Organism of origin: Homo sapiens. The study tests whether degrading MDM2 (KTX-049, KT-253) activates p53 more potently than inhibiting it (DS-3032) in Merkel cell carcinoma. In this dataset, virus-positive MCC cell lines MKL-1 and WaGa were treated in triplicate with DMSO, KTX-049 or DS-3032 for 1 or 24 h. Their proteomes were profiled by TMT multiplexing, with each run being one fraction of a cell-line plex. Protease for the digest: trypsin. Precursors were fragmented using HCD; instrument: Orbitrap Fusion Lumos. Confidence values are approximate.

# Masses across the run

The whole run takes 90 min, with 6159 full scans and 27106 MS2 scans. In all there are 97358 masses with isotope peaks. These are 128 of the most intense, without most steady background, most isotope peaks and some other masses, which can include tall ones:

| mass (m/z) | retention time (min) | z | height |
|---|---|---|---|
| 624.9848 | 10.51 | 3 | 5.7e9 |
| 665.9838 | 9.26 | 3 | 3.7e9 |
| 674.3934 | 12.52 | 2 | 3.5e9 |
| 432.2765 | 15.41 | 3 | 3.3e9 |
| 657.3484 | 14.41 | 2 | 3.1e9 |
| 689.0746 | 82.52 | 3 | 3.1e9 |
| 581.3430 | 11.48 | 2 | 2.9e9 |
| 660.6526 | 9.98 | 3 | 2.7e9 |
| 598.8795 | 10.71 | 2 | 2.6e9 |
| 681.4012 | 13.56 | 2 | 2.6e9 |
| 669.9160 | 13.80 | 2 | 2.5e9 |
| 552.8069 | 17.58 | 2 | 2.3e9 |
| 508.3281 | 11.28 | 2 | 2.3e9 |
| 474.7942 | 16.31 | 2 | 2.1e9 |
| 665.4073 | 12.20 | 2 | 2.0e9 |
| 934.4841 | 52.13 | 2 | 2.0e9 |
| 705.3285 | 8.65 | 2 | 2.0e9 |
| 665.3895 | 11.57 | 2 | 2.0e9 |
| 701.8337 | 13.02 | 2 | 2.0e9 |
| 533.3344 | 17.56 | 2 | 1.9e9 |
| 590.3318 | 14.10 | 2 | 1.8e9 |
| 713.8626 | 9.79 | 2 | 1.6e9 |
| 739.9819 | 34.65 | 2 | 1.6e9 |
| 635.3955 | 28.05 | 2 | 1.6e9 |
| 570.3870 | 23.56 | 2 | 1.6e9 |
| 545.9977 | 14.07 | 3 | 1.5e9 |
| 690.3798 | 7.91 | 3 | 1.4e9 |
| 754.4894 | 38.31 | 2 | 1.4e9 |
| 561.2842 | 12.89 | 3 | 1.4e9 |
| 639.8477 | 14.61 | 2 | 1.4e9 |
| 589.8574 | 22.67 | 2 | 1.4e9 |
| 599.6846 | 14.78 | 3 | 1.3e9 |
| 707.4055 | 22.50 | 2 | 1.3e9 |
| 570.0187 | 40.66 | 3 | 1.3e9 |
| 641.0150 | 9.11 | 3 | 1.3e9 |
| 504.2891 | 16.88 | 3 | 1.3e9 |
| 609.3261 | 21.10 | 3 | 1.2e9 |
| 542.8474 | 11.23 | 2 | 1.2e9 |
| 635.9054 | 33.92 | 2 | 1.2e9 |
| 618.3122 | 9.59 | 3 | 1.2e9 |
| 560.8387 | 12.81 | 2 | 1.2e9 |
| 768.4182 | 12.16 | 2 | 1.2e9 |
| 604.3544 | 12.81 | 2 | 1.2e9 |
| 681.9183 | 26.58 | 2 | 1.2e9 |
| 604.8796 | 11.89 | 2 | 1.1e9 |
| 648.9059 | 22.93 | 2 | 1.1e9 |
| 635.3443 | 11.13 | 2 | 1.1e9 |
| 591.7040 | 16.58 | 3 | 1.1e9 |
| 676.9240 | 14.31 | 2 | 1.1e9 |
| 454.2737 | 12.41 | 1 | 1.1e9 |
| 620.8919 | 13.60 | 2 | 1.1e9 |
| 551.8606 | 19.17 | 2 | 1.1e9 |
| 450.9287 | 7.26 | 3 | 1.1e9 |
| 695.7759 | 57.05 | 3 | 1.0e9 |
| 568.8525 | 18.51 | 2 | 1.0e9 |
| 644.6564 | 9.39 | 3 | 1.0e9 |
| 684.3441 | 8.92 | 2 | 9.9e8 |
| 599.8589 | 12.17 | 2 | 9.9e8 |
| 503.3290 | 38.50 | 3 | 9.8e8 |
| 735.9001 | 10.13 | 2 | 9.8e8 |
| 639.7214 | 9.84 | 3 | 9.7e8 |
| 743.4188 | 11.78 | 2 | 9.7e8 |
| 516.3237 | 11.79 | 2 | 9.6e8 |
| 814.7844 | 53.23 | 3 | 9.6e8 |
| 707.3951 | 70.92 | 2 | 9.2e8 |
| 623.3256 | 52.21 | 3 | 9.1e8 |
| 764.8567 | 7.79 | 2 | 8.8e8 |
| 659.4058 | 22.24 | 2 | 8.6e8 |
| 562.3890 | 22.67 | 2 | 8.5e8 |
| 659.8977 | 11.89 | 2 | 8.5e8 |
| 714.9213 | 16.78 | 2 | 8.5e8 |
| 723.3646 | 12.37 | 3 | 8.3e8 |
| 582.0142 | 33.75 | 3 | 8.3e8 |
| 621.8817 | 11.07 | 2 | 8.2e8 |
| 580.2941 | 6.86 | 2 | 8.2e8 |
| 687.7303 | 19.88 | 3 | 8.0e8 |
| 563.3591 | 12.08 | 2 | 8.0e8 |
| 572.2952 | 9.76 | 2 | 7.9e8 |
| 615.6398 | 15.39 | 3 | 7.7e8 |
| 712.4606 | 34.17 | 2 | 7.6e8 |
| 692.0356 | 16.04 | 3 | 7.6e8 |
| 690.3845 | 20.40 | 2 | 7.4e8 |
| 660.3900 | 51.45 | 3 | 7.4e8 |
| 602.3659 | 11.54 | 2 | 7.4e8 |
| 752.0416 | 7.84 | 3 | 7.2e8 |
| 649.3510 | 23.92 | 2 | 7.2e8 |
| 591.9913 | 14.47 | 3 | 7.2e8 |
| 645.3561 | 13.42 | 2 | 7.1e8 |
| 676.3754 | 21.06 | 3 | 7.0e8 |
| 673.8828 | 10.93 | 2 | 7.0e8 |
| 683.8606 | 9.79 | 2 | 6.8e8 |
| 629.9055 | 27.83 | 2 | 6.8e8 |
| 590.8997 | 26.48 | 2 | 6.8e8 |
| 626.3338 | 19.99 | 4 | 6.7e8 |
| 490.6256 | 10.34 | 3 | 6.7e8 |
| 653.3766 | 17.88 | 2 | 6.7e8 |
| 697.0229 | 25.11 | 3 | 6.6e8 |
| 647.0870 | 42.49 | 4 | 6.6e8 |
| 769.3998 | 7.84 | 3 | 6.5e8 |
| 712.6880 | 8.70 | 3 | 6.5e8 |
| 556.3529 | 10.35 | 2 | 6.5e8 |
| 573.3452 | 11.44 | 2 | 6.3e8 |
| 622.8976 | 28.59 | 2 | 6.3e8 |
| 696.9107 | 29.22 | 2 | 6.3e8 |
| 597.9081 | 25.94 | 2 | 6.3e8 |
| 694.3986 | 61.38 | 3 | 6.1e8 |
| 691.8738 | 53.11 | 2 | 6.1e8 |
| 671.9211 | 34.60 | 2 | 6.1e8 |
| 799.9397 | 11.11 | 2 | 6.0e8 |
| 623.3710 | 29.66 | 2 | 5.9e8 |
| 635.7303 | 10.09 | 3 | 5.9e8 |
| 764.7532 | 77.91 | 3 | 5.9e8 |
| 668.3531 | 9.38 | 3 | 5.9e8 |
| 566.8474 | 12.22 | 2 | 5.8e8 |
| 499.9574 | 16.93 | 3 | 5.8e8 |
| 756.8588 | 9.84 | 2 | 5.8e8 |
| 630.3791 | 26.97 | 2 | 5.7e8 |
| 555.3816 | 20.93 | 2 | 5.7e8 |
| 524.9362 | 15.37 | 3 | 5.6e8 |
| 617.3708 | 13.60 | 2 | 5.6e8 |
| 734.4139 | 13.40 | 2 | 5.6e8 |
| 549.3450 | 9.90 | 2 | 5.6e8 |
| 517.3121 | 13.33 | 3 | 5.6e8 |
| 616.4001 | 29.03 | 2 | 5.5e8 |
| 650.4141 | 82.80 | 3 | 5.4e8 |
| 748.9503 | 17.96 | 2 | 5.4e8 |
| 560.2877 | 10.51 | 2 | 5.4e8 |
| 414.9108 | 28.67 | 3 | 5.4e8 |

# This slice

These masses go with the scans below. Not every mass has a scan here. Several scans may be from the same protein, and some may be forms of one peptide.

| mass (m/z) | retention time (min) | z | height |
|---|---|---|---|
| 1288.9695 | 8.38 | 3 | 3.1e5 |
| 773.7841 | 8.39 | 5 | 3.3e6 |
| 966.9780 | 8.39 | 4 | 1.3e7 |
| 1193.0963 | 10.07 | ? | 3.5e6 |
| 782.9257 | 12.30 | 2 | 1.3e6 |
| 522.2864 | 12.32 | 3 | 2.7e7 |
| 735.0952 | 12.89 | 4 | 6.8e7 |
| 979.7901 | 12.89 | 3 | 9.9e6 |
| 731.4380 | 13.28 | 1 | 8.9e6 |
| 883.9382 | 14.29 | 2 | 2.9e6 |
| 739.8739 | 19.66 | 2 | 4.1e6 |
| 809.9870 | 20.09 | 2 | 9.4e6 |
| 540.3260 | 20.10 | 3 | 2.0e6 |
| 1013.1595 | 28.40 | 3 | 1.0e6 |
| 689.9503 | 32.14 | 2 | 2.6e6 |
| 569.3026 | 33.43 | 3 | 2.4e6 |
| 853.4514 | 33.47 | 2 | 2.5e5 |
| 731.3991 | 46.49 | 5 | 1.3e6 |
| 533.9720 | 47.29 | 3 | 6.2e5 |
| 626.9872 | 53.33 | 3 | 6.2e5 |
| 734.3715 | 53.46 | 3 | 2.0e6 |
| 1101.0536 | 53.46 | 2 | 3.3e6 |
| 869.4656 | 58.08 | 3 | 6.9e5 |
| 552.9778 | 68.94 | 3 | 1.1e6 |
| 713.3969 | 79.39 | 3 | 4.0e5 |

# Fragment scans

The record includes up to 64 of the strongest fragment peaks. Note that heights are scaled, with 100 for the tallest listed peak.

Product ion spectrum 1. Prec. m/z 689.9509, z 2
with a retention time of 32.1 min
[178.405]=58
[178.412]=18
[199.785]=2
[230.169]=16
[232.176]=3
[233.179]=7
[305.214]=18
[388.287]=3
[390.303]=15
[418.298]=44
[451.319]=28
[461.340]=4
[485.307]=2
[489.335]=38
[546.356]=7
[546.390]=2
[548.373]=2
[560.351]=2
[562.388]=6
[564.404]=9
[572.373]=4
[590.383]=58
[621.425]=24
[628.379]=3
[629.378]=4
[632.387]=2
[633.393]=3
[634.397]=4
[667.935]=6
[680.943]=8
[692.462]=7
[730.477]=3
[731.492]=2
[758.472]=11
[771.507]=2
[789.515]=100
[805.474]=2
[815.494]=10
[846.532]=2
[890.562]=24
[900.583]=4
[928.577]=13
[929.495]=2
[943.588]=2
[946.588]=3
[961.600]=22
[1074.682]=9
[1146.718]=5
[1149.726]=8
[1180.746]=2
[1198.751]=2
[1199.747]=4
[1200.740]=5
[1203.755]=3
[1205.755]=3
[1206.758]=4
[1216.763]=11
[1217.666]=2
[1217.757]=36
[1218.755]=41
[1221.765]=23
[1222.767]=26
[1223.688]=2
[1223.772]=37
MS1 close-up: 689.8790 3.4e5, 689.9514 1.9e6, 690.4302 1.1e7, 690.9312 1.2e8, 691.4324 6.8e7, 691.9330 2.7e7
Fragment matches: {"y1": 451.32, "y2": 564.40, "y3": 621.43, "y4": 692.46, "y5": 789.52, "y6": 890.56, "y7": 961.60, "b1": 418.30, "b2": 489.34, "b3": 590.38, "b5": 758.47, "b6": 815.49, "b7": 928.58, "y2-H2O": 546.39, "y7-H2O": 943.59, "b3-H2O": 572.37, "a1": 390.30, "a2": 461.34, "a3": 562.39, "a5": 730.48, "a7": 900.58, "precursor-H2O^2": 680.94, "whole tag": 305.21}
Interpretation: [TMTpro]-LATPAGLK[TMTpro]
Match probability: 99%
From: DNA polymerase delta subunit 3 (POLD3, Q15054)

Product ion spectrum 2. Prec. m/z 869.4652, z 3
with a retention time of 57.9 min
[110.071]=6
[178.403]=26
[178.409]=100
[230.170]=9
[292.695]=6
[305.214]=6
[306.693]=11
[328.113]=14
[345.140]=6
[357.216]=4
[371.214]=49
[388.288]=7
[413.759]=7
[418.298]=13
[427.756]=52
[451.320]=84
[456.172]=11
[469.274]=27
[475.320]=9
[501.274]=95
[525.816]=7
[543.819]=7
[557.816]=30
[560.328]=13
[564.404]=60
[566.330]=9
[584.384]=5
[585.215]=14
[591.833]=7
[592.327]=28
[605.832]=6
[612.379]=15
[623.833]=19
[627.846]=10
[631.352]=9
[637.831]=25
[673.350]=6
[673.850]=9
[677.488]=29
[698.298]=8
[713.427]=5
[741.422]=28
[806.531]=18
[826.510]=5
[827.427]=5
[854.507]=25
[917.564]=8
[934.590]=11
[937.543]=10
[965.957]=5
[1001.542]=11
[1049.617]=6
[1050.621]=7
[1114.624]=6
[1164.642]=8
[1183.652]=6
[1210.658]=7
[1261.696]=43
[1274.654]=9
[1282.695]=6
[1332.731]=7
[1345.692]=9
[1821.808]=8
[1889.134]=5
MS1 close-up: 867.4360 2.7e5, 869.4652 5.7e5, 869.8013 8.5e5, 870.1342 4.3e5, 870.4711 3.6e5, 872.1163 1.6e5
Fragment matches: {"y1": 451.32, "y2": 564.40, "y3": 677.49, "y4": 806.53, "y5": 934.59, "y6": 1049.62, "y7": 1164.64, "y8": 1261.70, "y8^2": 631.35, "y9": 1332.73, "b1": 418.30, "b2": 475.32, "b3": 612.38, "b3^2": 306.69, "b4": 741.42, "b4^2": 371.21, "b5": 854.51, "b5^2": 427.76, "b6": 1001.54, "b6^2": 501.27, "b7": 1114.62, "b7^2": 557.82, "b8": 1274.65, "b8^2": 637.83, "b9": 1345.69, "b9^2": 673.35, "y5-NH3": 917.56, "b6-CH4SO": 937.54, "b7-CH4SO": 1050.62, "b8-CH4SO": 1210.66, "a3": 584.38, "a4": 713.43, "a5": 826.51, "int. PDD": 328.11, "int. PDDQ": 456.17, "int. PDDQE": 585.22, "int. PDDQEL": 698.30, "imm(H)": 110.07, "whole tag": 305.21, "b9^2 iso1": 673.85}
Interpretation: [TMTpro]-LGHELM[Oxidation]LC[Carbamidomethyl]APDDQELLK[TMTpro]
Match probability: 99%
From: HAUS augmin-like complex subunit 7 (HAUS7, Q99871)

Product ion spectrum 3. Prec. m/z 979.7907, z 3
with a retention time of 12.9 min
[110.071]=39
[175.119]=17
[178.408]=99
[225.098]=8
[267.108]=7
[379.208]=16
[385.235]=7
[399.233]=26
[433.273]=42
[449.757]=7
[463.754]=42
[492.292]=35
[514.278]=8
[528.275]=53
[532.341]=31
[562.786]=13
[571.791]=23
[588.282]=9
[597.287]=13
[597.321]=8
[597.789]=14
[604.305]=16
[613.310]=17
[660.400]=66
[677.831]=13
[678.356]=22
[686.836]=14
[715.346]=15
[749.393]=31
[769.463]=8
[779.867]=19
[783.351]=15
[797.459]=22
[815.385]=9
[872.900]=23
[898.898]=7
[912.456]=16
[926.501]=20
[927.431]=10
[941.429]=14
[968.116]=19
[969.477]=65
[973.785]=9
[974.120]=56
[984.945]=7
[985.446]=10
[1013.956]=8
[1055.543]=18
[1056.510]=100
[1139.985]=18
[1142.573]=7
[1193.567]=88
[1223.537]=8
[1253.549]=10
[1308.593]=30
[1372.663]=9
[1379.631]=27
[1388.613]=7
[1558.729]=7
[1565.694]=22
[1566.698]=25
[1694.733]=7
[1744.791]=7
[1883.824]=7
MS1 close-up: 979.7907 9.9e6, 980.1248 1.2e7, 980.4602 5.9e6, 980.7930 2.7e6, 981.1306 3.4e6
Fragment matches: {"y1": 175.12, "y3": 379.21, "y4": 492.29, "y6": 678.36, "y7": 749.39, "y8": 912.46, "y9": 969.48, "y10": 1056.51, "y11": 1193.57, "y11^2": 597.29, "y12": 1308.59, "y13": 1379.63, "y15": 1565.69, "y15^2": 783.35, "y16": 1694.73, "b1": 433.27, "b2": 532.34, "b3": 660.40, "b4": 797.46, "b4^2": 399.23, "b5": 926.50, "b5^2": 463.75, "b6": 1055.54, "b6^2": 528.28, "b7": 1142.57, "b7^2": 571.79, "b9": 1372.66, "b9^2": 686.84, "b10^2": 715.35, "b11": 1558.73, "b11^2": 779.87, "b12^2": 815.39, "b13": 1744.79, "b13^2": 872.90, "b14^2": 941.43, "b15^2": 984.95, "b20^2": 1223.54, "y5-NH3": 604.31, "y11-H2O^2": 588.28, "b7-H2O^2": 562.79, "b8-H2O^2": 613.31, "b9-H2O^2": 677.83, "a4": 769.46, "precursor-H2O^3": 973.79, "precursor-NH3^3": 974.12, "int. HS": 225.10, "int. HE": 267.11, "imm(H)": 110.07, "y11^2 iso1": 597.79, "b15^2 iso1": 985.45, "y15 iso1": 1566.70}
Interpretation: [TMTpro]-QVQHEESTEGEADHSGYAGELGFR
Match probability: 99%
From: Ubiquitin recognition factor in ER-associated degradation protein 1 (UFD1, Q92890)

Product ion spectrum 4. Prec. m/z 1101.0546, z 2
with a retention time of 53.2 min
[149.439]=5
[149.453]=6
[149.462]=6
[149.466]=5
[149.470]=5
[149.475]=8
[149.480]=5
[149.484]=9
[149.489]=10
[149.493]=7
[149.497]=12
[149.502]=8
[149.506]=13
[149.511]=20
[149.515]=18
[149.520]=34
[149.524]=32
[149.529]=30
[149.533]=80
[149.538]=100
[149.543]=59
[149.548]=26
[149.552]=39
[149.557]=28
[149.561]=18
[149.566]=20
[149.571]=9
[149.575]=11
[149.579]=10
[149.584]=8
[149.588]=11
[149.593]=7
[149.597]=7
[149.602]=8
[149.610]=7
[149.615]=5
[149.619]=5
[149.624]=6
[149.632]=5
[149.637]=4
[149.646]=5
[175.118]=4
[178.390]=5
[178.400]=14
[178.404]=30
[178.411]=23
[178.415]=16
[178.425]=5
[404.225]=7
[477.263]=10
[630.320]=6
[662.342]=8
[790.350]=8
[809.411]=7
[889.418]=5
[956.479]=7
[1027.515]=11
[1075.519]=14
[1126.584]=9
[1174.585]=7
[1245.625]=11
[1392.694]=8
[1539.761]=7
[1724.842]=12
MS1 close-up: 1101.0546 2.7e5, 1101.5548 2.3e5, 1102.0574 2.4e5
Fragment matches: {"y1": 175.12, "y4": 404.23, "y6": 630.32, "y7": 790.35, "y8": 889.42, "y10": 1075.52, "y11": 1174.59, "y12": 1245.63, "y13": 1392.69, "y14": 1539.76, "y16": 1724.84, "b2": 477.26, "b4": 662.34, "b5": 809.41, "b6": 956.48, "b7": 1027.52, "b8": 1126.58}
Interpretation: [TMTpro]-GDGQFFAVSVVC[Carbamidomethyl]PETGAR
Match probability: 90%
From: Elongator complex protein 1 (ELP1, O95163)

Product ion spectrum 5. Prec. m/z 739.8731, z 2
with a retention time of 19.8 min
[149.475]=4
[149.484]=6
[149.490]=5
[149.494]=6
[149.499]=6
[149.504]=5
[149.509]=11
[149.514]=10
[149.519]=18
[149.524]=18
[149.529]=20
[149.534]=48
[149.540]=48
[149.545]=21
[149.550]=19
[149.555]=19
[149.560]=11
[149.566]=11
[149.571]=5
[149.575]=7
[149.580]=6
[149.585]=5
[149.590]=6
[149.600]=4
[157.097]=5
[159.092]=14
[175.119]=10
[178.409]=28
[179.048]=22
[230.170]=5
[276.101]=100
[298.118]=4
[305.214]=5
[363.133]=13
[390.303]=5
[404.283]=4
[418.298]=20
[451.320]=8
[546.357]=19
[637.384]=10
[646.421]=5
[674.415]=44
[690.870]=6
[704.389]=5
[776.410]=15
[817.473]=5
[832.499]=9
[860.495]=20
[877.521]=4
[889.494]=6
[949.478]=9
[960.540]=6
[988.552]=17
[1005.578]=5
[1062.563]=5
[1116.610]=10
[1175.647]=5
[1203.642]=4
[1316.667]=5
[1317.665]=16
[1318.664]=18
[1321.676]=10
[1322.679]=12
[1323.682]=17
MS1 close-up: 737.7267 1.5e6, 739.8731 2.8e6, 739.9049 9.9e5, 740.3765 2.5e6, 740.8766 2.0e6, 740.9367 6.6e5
Fragment matches: {"y1": 179.05, "y2": 276.10, "y3": 363.13, "b1": 418.30, "b2": 546.36, "b3": 674.42, "b4": 860.50, "b5": 988.55, "b6": 1116.61, "b7": 1203.64, "a1": 390.30, "a3": 646.42, "a4": 832.50, "a7": 1175.65, "imm(W)": 159.09, "whole tag": 305.21}
Interpretation: [TMTpro]-IQQWQQSPC[Carbamidomethyl]
Match probability: 99%
From: CXXC-type zinc finger protein 1 (CXXC1, Q9P0U4)

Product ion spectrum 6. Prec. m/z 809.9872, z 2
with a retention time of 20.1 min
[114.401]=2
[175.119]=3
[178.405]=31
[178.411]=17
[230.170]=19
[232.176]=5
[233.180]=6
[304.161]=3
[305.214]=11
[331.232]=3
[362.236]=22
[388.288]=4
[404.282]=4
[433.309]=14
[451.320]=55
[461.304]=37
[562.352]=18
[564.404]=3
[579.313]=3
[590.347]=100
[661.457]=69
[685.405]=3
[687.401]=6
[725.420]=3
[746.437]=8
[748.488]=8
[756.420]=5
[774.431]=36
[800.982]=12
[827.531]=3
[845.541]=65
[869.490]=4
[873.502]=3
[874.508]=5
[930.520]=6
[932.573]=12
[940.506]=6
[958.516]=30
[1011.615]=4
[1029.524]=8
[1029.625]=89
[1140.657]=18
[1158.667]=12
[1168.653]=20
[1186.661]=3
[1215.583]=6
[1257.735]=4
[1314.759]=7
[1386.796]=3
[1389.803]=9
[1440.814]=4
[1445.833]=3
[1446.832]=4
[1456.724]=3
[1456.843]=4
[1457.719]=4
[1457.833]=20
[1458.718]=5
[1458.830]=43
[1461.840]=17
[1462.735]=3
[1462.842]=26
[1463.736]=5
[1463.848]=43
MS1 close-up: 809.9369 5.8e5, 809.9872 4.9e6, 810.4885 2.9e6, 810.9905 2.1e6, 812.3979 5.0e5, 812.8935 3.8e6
Fragment matches: {"y1": 451.32, "y2": 564.40, "y3": 661.46, "y4": 748.49, "y5": 845.54, "y6": 932.57, "y7": 1029.63, "y8": 1158.67, "y9": 1257.74, "b1": 362.24, "b2": 461.30, "b3": 590.35, "b4": 687.40, "b5": 774.43, "b7": 958.52, "b9": 1168.65, "y5-H2O": 827.53, "y7-H2O": 1011.62, "y8-H2O": 1140.66, "b5-H2O": 756.42, "b7-H2O": 940.51, "a2": 433.31, "a3": 562.35, "a5": 746.44, "a7": 930.52, "precursor-H2O^2": 800.98, "int. PSPSPI": 579.31, "whole tag": 305.21}
Interpretation: [TMTpro]-GVEPSPSPIK[TMTpro]
Match probability: 99%
From: Ubiquitin recognition factor in ER-associated degradation protein 1 (UFD1, Q92890)

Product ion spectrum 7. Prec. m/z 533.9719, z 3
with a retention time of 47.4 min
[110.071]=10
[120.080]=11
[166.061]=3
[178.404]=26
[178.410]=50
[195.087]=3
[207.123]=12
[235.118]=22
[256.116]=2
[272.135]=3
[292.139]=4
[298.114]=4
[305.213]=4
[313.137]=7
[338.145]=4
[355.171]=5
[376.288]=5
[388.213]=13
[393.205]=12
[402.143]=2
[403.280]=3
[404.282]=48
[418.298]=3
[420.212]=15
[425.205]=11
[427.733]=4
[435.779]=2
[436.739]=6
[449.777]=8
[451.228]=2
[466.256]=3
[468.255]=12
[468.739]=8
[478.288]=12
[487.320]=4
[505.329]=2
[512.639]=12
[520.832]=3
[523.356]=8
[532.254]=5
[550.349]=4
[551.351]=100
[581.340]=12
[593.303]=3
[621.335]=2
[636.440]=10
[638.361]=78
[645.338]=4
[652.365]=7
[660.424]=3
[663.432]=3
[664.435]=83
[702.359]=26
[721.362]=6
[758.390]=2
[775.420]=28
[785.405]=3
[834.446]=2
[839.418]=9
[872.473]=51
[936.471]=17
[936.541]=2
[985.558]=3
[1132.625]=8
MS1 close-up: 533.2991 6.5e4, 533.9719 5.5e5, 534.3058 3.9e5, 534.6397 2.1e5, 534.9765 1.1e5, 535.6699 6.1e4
Fragment matches: {"y2": 272.14, "y4": 532.25, "y5": 645.34, "y6": 702.36, "y7": 839.42, "y7^2": 420.21, "y8": 936.47, "y8^2": 468.74, "b1": 404.28, "b2": 551.35, "b3": 664.44, "b5^2": 449.78, "b6^2": 478.29, "y3-CH4SO": 355.17, "y3-NH3": 402.14, "y4-CH4SO": 468.26, "y5-CH4SO": 581.34, "y6-CH4SO": 638.36, "y7-CH4SO": 775.42, "y7-CH4SO^2": 388.21, "y8-CH4SO": 872.47, "y8-CH4SO^2": 436.74, "y9-CH4SO": 985.56, "y10-CH4SO": 1132.63, "a1": 376.29, "a2": 523.36, "a3": 636.44, "precursor-CH4SO^3": 512.64, "int. HG": 195.09, "int. PH-CO": 207.12, "int. PH": 235.12, "int. PHG": 292.14, "imm(H)": 110.07, "imm(F)": 120.08, "whole tag": 305.21}
Interpretation: [TMTpro]-VFIPHGLIM[Oxidation]D[Dehydrated]R
Match probability: 85%
Alternatives: something else, 15%
From: Hypoxanthine-guanine phosphoribosyltransferase (HPRT1, P00492)

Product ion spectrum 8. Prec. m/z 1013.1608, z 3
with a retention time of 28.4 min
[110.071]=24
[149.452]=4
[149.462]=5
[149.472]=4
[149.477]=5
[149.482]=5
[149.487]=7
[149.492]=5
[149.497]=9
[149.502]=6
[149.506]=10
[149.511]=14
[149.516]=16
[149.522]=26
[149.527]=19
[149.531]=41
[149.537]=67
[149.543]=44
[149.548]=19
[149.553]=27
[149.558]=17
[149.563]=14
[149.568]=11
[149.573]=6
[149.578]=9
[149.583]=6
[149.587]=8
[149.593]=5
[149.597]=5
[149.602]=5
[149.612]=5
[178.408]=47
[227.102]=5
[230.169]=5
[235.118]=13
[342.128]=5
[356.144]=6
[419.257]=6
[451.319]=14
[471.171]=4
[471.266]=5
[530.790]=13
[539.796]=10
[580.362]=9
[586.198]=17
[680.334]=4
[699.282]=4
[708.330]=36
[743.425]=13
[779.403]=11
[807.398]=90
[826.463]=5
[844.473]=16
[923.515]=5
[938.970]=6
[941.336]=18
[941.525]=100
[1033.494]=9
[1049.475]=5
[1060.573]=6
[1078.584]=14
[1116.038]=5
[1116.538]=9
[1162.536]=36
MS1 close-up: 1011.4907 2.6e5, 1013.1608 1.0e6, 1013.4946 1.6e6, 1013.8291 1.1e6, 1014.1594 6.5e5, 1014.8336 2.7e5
Fragment matches: {"y1": 451.32, "y2": 580.36, "y3": 743.43, "y4": 844.47, "y5": 941.53, "y5^2": 471.27, "y6": 1078.58, "y6^2": 539.80, "y16^2": 1116.04, "b1": 419.26, "b3": 708.33, "b4": 807.40, "b6": 1033.49, "b7": 1162.54, "y4-H2O": 826.46, "y5-H2O": 923.52, "y6-H2O": 1060.57, "y6-H2O^2": 530.79, "a3": 680.33, "a4": 779.40, "int. PE": 227.10, "int. HP": 235.12, "int. PED": 342.13, "int. PEE": 356.14, "int. EPED": 471.17, "int. PEDED": 586.20, "int. PEDEDL": 699.28, "imm(H)": 110.07, "y16^2 iso1": 1116.54}
Interpretation: [TMTpro]-NC[Carbamidomethyl]EVPEEPEDEDLVHPTYEK[TMTpro]
Match probability: 99%
From: MORC family CW-type zinc finger protein 3 (MORC3, Q14149)

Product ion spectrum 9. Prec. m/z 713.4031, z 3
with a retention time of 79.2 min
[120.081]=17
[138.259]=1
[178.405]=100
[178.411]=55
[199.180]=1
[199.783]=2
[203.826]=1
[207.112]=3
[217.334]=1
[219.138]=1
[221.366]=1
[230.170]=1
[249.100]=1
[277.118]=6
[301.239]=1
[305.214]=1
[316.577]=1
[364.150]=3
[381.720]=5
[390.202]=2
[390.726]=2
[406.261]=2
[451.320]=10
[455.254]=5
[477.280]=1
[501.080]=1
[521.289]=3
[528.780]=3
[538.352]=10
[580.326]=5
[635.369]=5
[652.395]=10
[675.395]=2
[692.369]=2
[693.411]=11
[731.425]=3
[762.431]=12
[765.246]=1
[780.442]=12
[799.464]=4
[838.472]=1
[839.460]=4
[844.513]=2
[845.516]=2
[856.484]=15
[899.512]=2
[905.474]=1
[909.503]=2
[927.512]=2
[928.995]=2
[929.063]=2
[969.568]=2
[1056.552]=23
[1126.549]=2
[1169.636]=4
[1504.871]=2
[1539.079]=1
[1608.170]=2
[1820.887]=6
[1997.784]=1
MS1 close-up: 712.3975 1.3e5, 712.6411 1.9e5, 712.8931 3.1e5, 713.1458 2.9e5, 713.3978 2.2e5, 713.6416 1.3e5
Fragment matches: {"y1": 451.32, "y2": 538.35, "y3": 652.40, "y4": 799.46, "y5": 856.48, "y6": 969.57, "b1": 406.26, "b3": 580.33, "b4": 693.41, "b5": 780.44, "b6": 927.51, "b7": 1056.55, "b8": 1169.64, "y3-NH3": 635.37, "y5-H2O": 838.47, "y5-NH3": 839.46, "b4-H2O": 675.40, "b5-H2O": 762.43, "b6-H2O": 909.50, "a6": 899.51, "int. SFE": 364.15, "int. FEI": 390.20, "imm(F)": 120.08, "whole tag": 305.21}
Interpretation: [TMTpro]-TSSISFEILGFNSK[TMTpro]
Match probability: 99%
From: GTP-binding protein 2 (GTPBP2, Q9BX10)

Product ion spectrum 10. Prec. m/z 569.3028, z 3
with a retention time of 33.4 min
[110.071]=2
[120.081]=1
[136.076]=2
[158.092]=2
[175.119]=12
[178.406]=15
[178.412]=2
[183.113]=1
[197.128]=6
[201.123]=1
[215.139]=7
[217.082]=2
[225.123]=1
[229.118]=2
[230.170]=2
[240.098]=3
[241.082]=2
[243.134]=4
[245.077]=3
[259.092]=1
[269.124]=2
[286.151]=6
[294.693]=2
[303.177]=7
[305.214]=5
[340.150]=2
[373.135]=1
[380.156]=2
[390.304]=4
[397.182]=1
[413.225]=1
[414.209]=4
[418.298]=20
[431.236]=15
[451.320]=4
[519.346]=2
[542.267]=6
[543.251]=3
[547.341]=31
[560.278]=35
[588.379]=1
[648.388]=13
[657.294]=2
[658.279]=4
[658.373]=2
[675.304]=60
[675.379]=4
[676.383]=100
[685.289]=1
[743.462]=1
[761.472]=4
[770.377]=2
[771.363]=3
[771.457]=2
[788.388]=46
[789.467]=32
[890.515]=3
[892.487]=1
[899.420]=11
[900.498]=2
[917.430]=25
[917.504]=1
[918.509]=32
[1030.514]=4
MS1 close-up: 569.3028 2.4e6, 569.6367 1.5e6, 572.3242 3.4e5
Fragment matches: {"y1": 175.12, "y2": 303.18, "y3": 431.24, "y4": 560.28, "y5": 675.30, "y6": 788.39, "y7": 917.43, "y8": 1030.51, "b1": 418.30, "b2": 547.34, "b3": 676.38, "b4": 789.47, "b5": 918.51, "y1-NH3": 158.09, "y2-NH3": 286.15, "y3-H2O": 413.23, "y3-NH3": 414.21, "y4-H2O": 542.27, "y4-NH3": 543.25, "y5-H2O": 657.29, "y5-NH3": 658.28, "y6-H2O": 770.38, "y6-NH3": 771.36, "y7-H2O": 899.42, "b3-H2O": 658.37, "b4-H2O": 771.46, "b5-H2O": 900.50, "a1": 390.30, "a2": 519.35, "a3": 648.39, "a4": 761.47, "a5": 890.52, "int. LD-CO": 201.12, "int. EL-CO": 215.14, "int. DE-CO": 217.08, "int. EL-H2O": 225.12, "int. LD": 229.12, "int. EE-H2O": 241.08, "int. EL": 243.13, "int. DE": 245.08, "int. EE": 259.09, "int. DEQ": 373.14, "whole tag": 305.21}
Interpretation: [TMTpro]-LEELELDEQQR
Match probability: 99%
From: Dual specificity mitogen-activated protein kinase kinase 1 (MAP2K1, Q02750)

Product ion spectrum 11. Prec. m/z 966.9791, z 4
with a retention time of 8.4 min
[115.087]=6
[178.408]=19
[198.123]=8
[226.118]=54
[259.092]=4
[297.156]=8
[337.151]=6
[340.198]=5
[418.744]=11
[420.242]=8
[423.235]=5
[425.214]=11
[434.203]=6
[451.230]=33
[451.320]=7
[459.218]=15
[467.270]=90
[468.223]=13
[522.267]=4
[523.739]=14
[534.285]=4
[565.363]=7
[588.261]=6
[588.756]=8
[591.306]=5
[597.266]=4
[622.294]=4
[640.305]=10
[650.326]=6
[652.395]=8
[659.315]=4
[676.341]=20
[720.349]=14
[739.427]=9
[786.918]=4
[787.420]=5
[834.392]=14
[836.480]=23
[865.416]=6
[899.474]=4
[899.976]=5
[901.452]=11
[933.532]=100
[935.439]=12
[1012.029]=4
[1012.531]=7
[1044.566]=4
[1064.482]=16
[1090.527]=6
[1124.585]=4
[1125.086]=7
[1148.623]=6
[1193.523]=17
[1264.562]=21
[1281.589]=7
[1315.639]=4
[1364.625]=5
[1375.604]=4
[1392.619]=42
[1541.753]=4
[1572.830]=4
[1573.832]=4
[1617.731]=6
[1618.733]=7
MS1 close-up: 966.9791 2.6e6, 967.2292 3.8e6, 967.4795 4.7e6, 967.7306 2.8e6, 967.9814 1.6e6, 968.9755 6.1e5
Fragment matches: {"y1": 451.32, "y2": 565.36, "y3": 652.40, "y4": 739.43, "y5": 836.48, "y5^2": 418.74, "y6": 933.53, "y6^2": 467.27, "y8": 1148.62, "y12": 1572.83, "y12^2": 786.92, "y14^2": 899.47, "y16^2": 1012.03, "y18^2": 1124.59, "b1": 420.24, "b3": 534.29, "b4": 591.31, "b5": 720.35, "b6": 834.39, "b7": 935.44, "b8": 1064.48, "b9": 1193.52, "b10": 1264.56, "b11": 1392.62, "b13": 1617.73, "y7-NH3": 1044.57, "b11-NH3": 1375.60, "a11": 1364.63, "int. QP-CO": 198.12, "int. QP": 226.12, "int. EE": 259.09, "int. AQP": 297.16, "int. AQPQ": 425.21, "int. QPQP": 451.23, "int. PQPQA": 522.27, "int. PQAQSQ": 640.31, "int. PQPQAQ": 650.33, "int. PQPQPQ": 676.34, "y12^2 iso1": 787.42, "y14^2 iso1": 899.98, "y16^2 iso1": 1012.53, "y18^2 iso1": 1125.09, "y12 iso1": 1573.83, "b13 iso1": 1618.73}
Interpretation: [TMTpro]-DGGGENTEEAQPQPQPQPQPQAQSQPPSSNK[TMTpro]
Match probability: 99%
From: Serine/threonine-protein phosphatase 2A 56 kDa regulatory subunit delta isoform (PPP2R5D, Q14738)

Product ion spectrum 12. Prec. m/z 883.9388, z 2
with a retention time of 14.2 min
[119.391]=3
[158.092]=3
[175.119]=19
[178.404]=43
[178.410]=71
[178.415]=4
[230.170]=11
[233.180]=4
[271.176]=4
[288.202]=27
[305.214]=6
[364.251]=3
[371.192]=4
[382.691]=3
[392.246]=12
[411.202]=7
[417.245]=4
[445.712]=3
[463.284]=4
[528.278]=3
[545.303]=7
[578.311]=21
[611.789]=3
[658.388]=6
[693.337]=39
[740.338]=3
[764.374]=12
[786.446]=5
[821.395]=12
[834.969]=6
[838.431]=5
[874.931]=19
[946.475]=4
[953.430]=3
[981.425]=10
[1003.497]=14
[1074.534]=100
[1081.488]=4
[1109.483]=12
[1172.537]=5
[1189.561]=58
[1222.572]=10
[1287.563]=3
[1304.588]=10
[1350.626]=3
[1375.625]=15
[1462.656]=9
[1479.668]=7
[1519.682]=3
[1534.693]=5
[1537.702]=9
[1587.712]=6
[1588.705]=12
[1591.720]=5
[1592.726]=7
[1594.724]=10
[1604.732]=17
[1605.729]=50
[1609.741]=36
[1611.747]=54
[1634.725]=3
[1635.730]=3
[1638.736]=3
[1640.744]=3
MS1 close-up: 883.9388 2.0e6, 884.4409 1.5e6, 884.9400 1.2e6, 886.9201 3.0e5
Fragment matches: {"y1": 175.12, "y2": 288.20, "y3": 417.25, "y4": 545.30, "y5": 658.39, "y6": 786.45, "y7": 946.48, "y8": 1003.50, "y9": 1074.53, "y10": 1189.56, "y11": 1304.59, "y12": 1375.63, "b1": 392.25, "b2": 463.28, "b3": 578.31, "b4": 693.34, "b5": 764.37, "b6": 821.40, "b7": 981.43, "b8": 1109.48, "b9": 1222.57, "b10": 1350.63, "b11": 1479.67, "y1-NH3": 158.09, "y2-NH3": 271.18, "y4-NH3": 528.28, "y10-NH3": 1172.54, "y11-NH3": 1287.56, "a1": 364.25, "a7": 953.43, "a8": 1081.49, "precursor-H2O^2": 874.93, "int. LQE": 371.19, "whole tag": 305.21}
Interpretation: [TMTpro]-SADDAGC[Carbamidomethyl]QLQELR
Match probability: 99%
From: MORC family CW-type zinc finger protein 3 (MORC3, Q14149)

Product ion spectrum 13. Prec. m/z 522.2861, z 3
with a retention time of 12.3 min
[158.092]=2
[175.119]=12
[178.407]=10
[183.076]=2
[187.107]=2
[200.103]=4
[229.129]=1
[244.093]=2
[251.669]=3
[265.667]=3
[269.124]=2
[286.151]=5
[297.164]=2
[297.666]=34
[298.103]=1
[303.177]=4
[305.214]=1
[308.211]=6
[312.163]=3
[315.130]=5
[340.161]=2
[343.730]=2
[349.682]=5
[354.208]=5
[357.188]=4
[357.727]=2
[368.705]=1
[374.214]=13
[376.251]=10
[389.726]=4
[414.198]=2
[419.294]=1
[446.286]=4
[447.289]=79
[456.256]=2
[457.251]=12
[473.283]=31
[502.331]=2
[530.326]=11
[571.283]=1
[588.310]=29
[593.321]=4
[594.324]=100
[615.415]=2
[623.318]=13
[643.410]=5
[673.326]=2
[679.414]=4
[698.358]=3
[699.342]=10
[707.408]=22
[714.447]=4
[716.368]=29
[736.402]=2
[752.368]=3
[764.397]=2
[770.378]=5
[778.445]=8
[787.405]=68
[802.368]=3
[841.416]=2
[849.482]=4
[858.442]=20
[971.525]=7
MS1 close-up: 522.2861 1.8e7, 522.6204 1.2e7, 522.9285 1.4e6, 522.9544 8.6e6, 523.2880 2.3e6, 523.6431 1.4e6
Fragment matches: {"y1": 175.12, "y2": 303.18, "y3": 374.21, "y4": 473.28, "y5": 588.31, "y6": 716.37, "y7": 787.41, "y8": 858.44, "y9": 971.53, "b1": 376.25, "b2": 447.29, "b3": 594.32, "b4": 707.41, "b5": 778.45, "b6": 849.48, "y1-NH3": 158.09, "y2-NH3": 286.15, "y3-NH3": 357.19, "y4-NH3": 456.26, "y5-NH3": 571.28, "y6-H2O": 698.36, "y6-NH3": 699.34, "y6-H2O^2": 349.68, "y7-NH3": 770.38, "y8-NH3": 841.42, "b3-CH4SO": 530.33, "b4-CH4SO": 643.41, "b5-CH4SO": 714.45, "a2": 419.29, "a4": 679.41, "int. AQ": 200.10, "int. QD": 244.09, "int. AQD": 315.13, "int. AQDV": 414.20, "whole tag": 305.21}
Interpretation: [TMTpro]-AAM[Oxidation]LAAQDVAQR
Match probability: 99%
From: Small ribosomal subunit protein uS11 (RPS14, P62263)

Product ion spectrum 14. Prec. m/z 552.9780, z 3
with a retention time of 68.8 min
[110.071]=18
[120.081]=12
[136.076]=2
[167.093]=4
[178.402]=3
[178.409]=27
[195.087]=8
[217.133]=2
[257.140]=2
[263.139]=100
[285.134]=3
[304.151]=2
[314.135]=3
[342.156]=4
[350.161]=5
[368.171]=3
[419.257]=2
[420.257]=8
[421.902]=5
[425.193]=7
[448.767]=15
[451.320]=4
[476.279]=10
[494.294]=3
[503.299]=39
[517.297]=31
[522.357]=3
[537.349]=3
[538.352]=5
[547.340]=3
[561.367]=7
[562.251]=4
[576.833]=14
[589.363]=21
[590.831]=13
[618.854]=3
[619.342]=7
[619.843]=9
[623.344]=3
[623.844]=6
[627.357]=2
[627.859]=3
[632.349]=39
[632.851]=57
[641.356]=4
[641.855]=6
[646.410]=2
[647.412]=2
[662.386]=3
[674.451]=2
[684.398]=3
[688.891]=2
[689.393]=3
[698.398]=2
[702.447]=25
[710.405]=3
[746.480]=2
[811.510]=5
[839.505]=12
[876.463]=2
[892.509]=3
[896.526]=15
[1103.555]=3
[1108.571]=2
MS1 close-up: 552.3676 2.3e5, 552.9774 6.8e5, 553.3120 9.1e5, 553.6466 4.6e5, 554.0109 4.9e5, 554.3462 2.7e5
Fragment matches: {"y2": 263.14, "y11^2": 619.84, "b1": 419.26, "b2": 476.28, "b3": 589.36, "b4": 702.45, "b5": 839.51, "b5^2": 420.26, "b6": 896.53, "b6^2": 448.77, "b7^2": 517.30, "b8^2": 590.83, "b9^2": 641.36, "b9-H2O^2": 632.35, "b10-H2O^2": 688.89, "a3": 561.37, "a4": 674.45, "a5": 811.51, "int. HG-CO": 167.09, "int. HG": 195.09, "int. HF-CO": 257.14, "int. HF": 285.13, "int. GHF": 342.16, "imm(H)": 110.07, "imm(F)": 120.08, "b9-H2O^2 iso1": 632.85, "b9^2 iso1": 641.86, "b10-H2O^2 iso1": 689.39}
Interpretation: [TMTpro]-NGLLHGHFTLPF
Match probability: 99%
From: Elongator complex protein 1 (ELP1, O95163)

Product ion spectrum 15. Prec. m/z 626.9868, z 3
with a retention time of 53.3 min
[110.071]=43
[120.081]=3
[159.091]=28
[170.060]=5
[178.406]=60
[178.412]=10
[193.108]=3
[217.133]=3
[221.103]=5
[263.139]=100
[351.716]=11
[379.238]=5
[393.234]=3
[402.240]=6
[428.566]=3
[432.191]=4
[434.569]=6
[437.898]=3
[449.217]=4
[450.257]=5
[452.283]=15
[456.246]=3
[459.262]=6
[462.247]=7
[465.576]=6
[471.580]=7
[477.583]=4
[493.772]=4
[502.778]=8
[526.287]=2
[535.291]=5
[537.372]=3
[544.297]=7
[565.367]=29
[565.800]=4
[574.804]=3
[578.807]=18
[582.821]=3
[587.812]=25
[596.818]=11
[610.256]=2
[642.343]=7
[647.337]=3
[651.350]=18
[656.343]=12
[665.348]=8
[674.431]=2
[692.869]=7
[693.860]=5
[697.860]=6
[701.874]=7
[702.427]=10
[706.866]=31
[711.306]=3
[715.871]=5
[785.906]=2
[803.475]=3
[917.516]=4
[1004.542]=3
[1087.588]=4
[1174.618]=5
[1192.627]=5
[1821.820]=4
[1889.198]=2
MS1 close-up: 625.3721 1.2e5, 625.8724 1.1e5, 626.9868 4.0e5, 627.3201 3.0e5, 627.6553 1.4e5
Fragment matches: {"y2": 263.14, "y3": 449.22, "b1": 452.28, "b2": 565.37, "b3": 702.43, "b3^2": 351.72, "b4": 803.48, "b4^2": 402.24, "b5": 917.52, "b5^2": 459.26, "b6": 1004.54, "b6^2": 502.78, "b8": 1192.63, "b8^2": 596.82, "b9^2": 665.35, "b10^2": 715.87, "b4-H2O^2": 393.23, "b5-H2O^2": 450.26, "b6-H2O^2": 493.77, "b7-H2O": 1087.59, "b7-H2O^2": 544.30, "b8-H2O": 1174.62, "b8-H2O^2": 587.81, "b9-H2O^2": 656.34, "b10-H2O^2": 706.87, "a2": 537.37, "a3": 674.43, "imm(H)": 110.07, "imm(F)": 120.08, "imm(W)": 159.09}
Interpretation: [TMTpro]-FLHTNSTSHTWPF
Match probability: 99%
From: MORC family CW-type zinc finger protein 3 (MORC3, Q14149)

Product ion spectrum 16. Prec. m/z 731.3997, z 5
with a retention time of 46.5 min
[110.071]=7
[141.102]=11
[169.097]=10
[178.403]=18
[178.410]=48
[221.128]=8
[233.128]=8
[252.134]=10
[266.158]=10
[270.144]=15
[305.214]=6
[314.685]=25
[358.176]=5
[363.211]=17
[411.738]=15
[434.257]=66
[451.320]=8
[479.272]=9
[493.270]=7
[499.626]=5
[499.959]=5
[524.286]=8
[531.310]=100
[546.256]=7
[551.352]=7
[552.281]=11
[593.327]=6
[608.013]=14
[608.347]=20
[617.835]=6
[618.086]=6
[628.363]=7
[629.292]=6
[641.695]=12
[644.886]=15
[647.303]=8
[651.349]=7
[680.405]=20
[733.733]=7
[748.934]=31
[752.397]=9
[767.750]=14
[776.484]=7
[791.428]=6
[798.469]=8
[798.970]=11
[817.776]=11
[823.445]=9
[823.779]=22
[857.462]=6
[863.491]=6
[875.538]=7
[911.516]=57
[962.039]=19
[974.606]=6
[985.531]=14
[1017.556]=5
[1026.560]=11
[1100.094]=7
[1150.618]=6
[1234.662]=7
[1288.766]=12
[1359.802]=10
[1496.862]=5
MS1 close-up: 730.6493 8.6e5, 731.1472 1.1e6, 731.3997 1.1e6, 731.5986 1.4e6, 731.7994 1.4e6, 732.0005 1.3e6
Fragment matches: {"y5": 875.54, "y6": 974.61, "y10": 1288.77, "y10^2": 644.89, "y11": 1359.80, "y11^2": 680.41, "y12": 1496.86, "y12^2": 748.93, "y12^3": 499.63, "y13^2": 798.47, "y15^2": 911.52, "y15^3": 608.01, "y16^2": 962.04, "y16^3": 641.70, "y17^2": 1026.56, "y18^2": 1100.09, "y18^3": 733.73, "y19^2": 1150.62, "y21^2": 1234.66, "y21^3": 823.45, "b1": 434.26, "b2": 531.31, "b3": 628.36, "b6": 985.53, "y17-H2O^2": 1017.56, "int. PA-CO": 141.10, "int. PA": 169.10, "int. TPA-H2O": 252.13, "int. TPA": 270.14, "int. PPY": 358.18, "int. PATFE": 546.26, "int. PPPPY": 552.28, "int. PATFET": 647.30, "int. PPPPYV": 651.35, "imm(H)": 110.07, "whole tag": 305.21, "y12^3 iso1": 499.96, "y15^3 iso1": 608.35, "y13^2 iso1": 798.97, "y21^3 iso1": 823.78}
Interpretation: [TMTpro]-EPPPPYVTPATFETPEVHAGTGVVGNK[TMTpro]PR
Match probability: 99%
From: Splicing factor ESS-2 homolog (ESS2, Q96DF8)

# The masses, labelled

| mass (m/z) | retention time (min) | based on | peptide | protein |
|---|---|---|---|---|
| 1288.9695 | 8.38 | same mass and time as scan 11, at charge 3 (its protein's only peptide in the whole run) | [TMTpro]-DGGGENTEEAQPQPQPQPQPQAQSQPPSSNK[TMTpro] | PPP2R5D (rests on one peptide) |
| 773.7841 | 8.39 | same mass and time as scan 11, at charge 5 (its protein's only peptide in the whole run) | [TMTpro]-DGGGENTEEAQPQPQPQPQPQAQSQPPSSNK[TMTpro] | PPP2R5D (rests on one peptide) |
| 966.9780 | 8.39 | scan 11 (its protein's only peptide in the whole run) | [TMTpro]-DGGGENTEEAQPQPQPQPQPQAQSQPPSSNK[TMTpro] | PPP2R5D (rests on one peptide) |
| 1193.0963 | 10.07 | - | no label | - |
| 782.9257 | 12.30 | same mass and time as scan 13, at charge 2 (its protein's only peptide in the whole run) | [TMTpro]-AAM[Oxidation]LAAQDVAQR | RPS14 (rests on one peptide) |
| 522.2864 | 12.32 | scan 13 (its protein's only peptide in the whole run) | [TMTpro]-AAM[Oxidation]LAAQDVAQR | RPS14 (rests on one peptide) |
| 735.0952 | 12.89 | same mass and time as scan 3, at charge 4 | [TMTpro]-QVQHEESTEGEADHSGYAGELGFR | UFD1 |
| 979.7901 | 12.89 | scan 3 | [TMTpro]-QVQHEESTEGEADHSGYAGELGFR | UFD1 |
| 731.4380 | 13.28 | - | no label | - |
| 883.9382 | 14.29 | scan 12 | [TMTpro]-SADDAGC[Carbamidomethyl]QLQELR | MORC3 |
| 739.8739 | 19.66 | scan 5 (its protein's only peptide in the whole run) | [TMTpro]-IQQWQQSPC[Carbamidomethyl] | CXXC1 (rests on one peptide) |
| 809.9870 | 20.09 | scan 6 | [TMTpro]-GVEPSPSPIK[TMTpro] | UFD1 |
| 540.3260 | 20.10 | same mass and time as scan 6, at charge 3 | [TMTpro]-GVEPSPSPIK[TMTpro] | UFD1 |
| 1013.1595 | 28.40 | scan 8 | [TMTpro]-NC[Carbamidomethyl]EVPEEPEDEDLVHPTYEK[TMTpro] | MORC3 |
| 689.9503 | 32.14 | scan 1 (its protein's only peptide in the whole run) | [TMTpro]-LATPAGLK[TMTpro] | POLD3 (rests on one peptide) |
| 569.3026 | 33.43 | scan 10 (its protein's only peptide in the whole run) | [TMTpro]-LEELELDEQQR | MAP2K1 (rests on one peptide) |
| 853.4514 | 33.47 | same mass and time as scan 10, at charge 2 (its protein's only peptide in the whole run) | [TMTpro]-LEELELDEQQR | MAP2K1 (rests on one peptide) |
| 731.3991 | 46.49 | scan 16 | [TMTpro]-EPPPPYVTPATFETPEVHAGTGVVGNK[TMTpro]PR | ESS2 |
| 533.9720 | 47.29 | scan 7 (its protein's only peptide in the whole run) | [TMTpro]-VFIPHGLIM[Oxidation]D[Dehydrated]R | HPRT1 (rests on one peptide) |
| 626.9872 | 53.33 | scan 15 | [TMTpro]-FLHTNSTSHTWPF | MORC3 |
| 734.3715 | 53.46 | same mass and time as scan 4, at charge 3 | [TMTpro]-GDGQFFAVSVVC[Carbamidomethyl]PETGAR | ELP1 |
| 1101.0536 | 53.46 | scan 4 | [TMTpro]-GDGQFFAVSVVC[Carbamidomethyl]PETGAR | ELP1 |
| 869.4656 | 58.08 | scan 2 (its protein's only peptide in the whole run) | [TMTpro]-LGHELM[Oxidation]LC[Carbamidomethyl]APDDQELLK[TMTpro] | HAUS7 (rests on one peptide) |
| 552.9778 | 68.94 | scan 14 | [TMTpro]-NGLLHGHFTLPF | ELP1 |
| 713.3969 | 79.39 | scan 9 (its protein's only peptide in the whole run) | [TMTpro]-TSSISFEILGFNSK[TMTpro] | GTPBP2 (rests on one peptide) |

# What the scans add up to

- Scans 3 and 6: 2 peptides of Ubiquitin recognition factor in ER-associated degradation protein 1 (UFD1, Q92890). These scans cover residues 203-226 and 241-250 of its 307 residues.
- Scans 4 and 14: 2 peptides of Elongator complex protein 1 (ELP1, O95163). These scans cover residues 202-219 and 271-282 of its 1332 residues.
- Scans 8, 12 and 15: 3 peptides of MORC family CW-type zinc finger protein 3 (MORC3, Q14149). These scans cover residues 18-30, 445-464 and 688-700 of its 939 residues.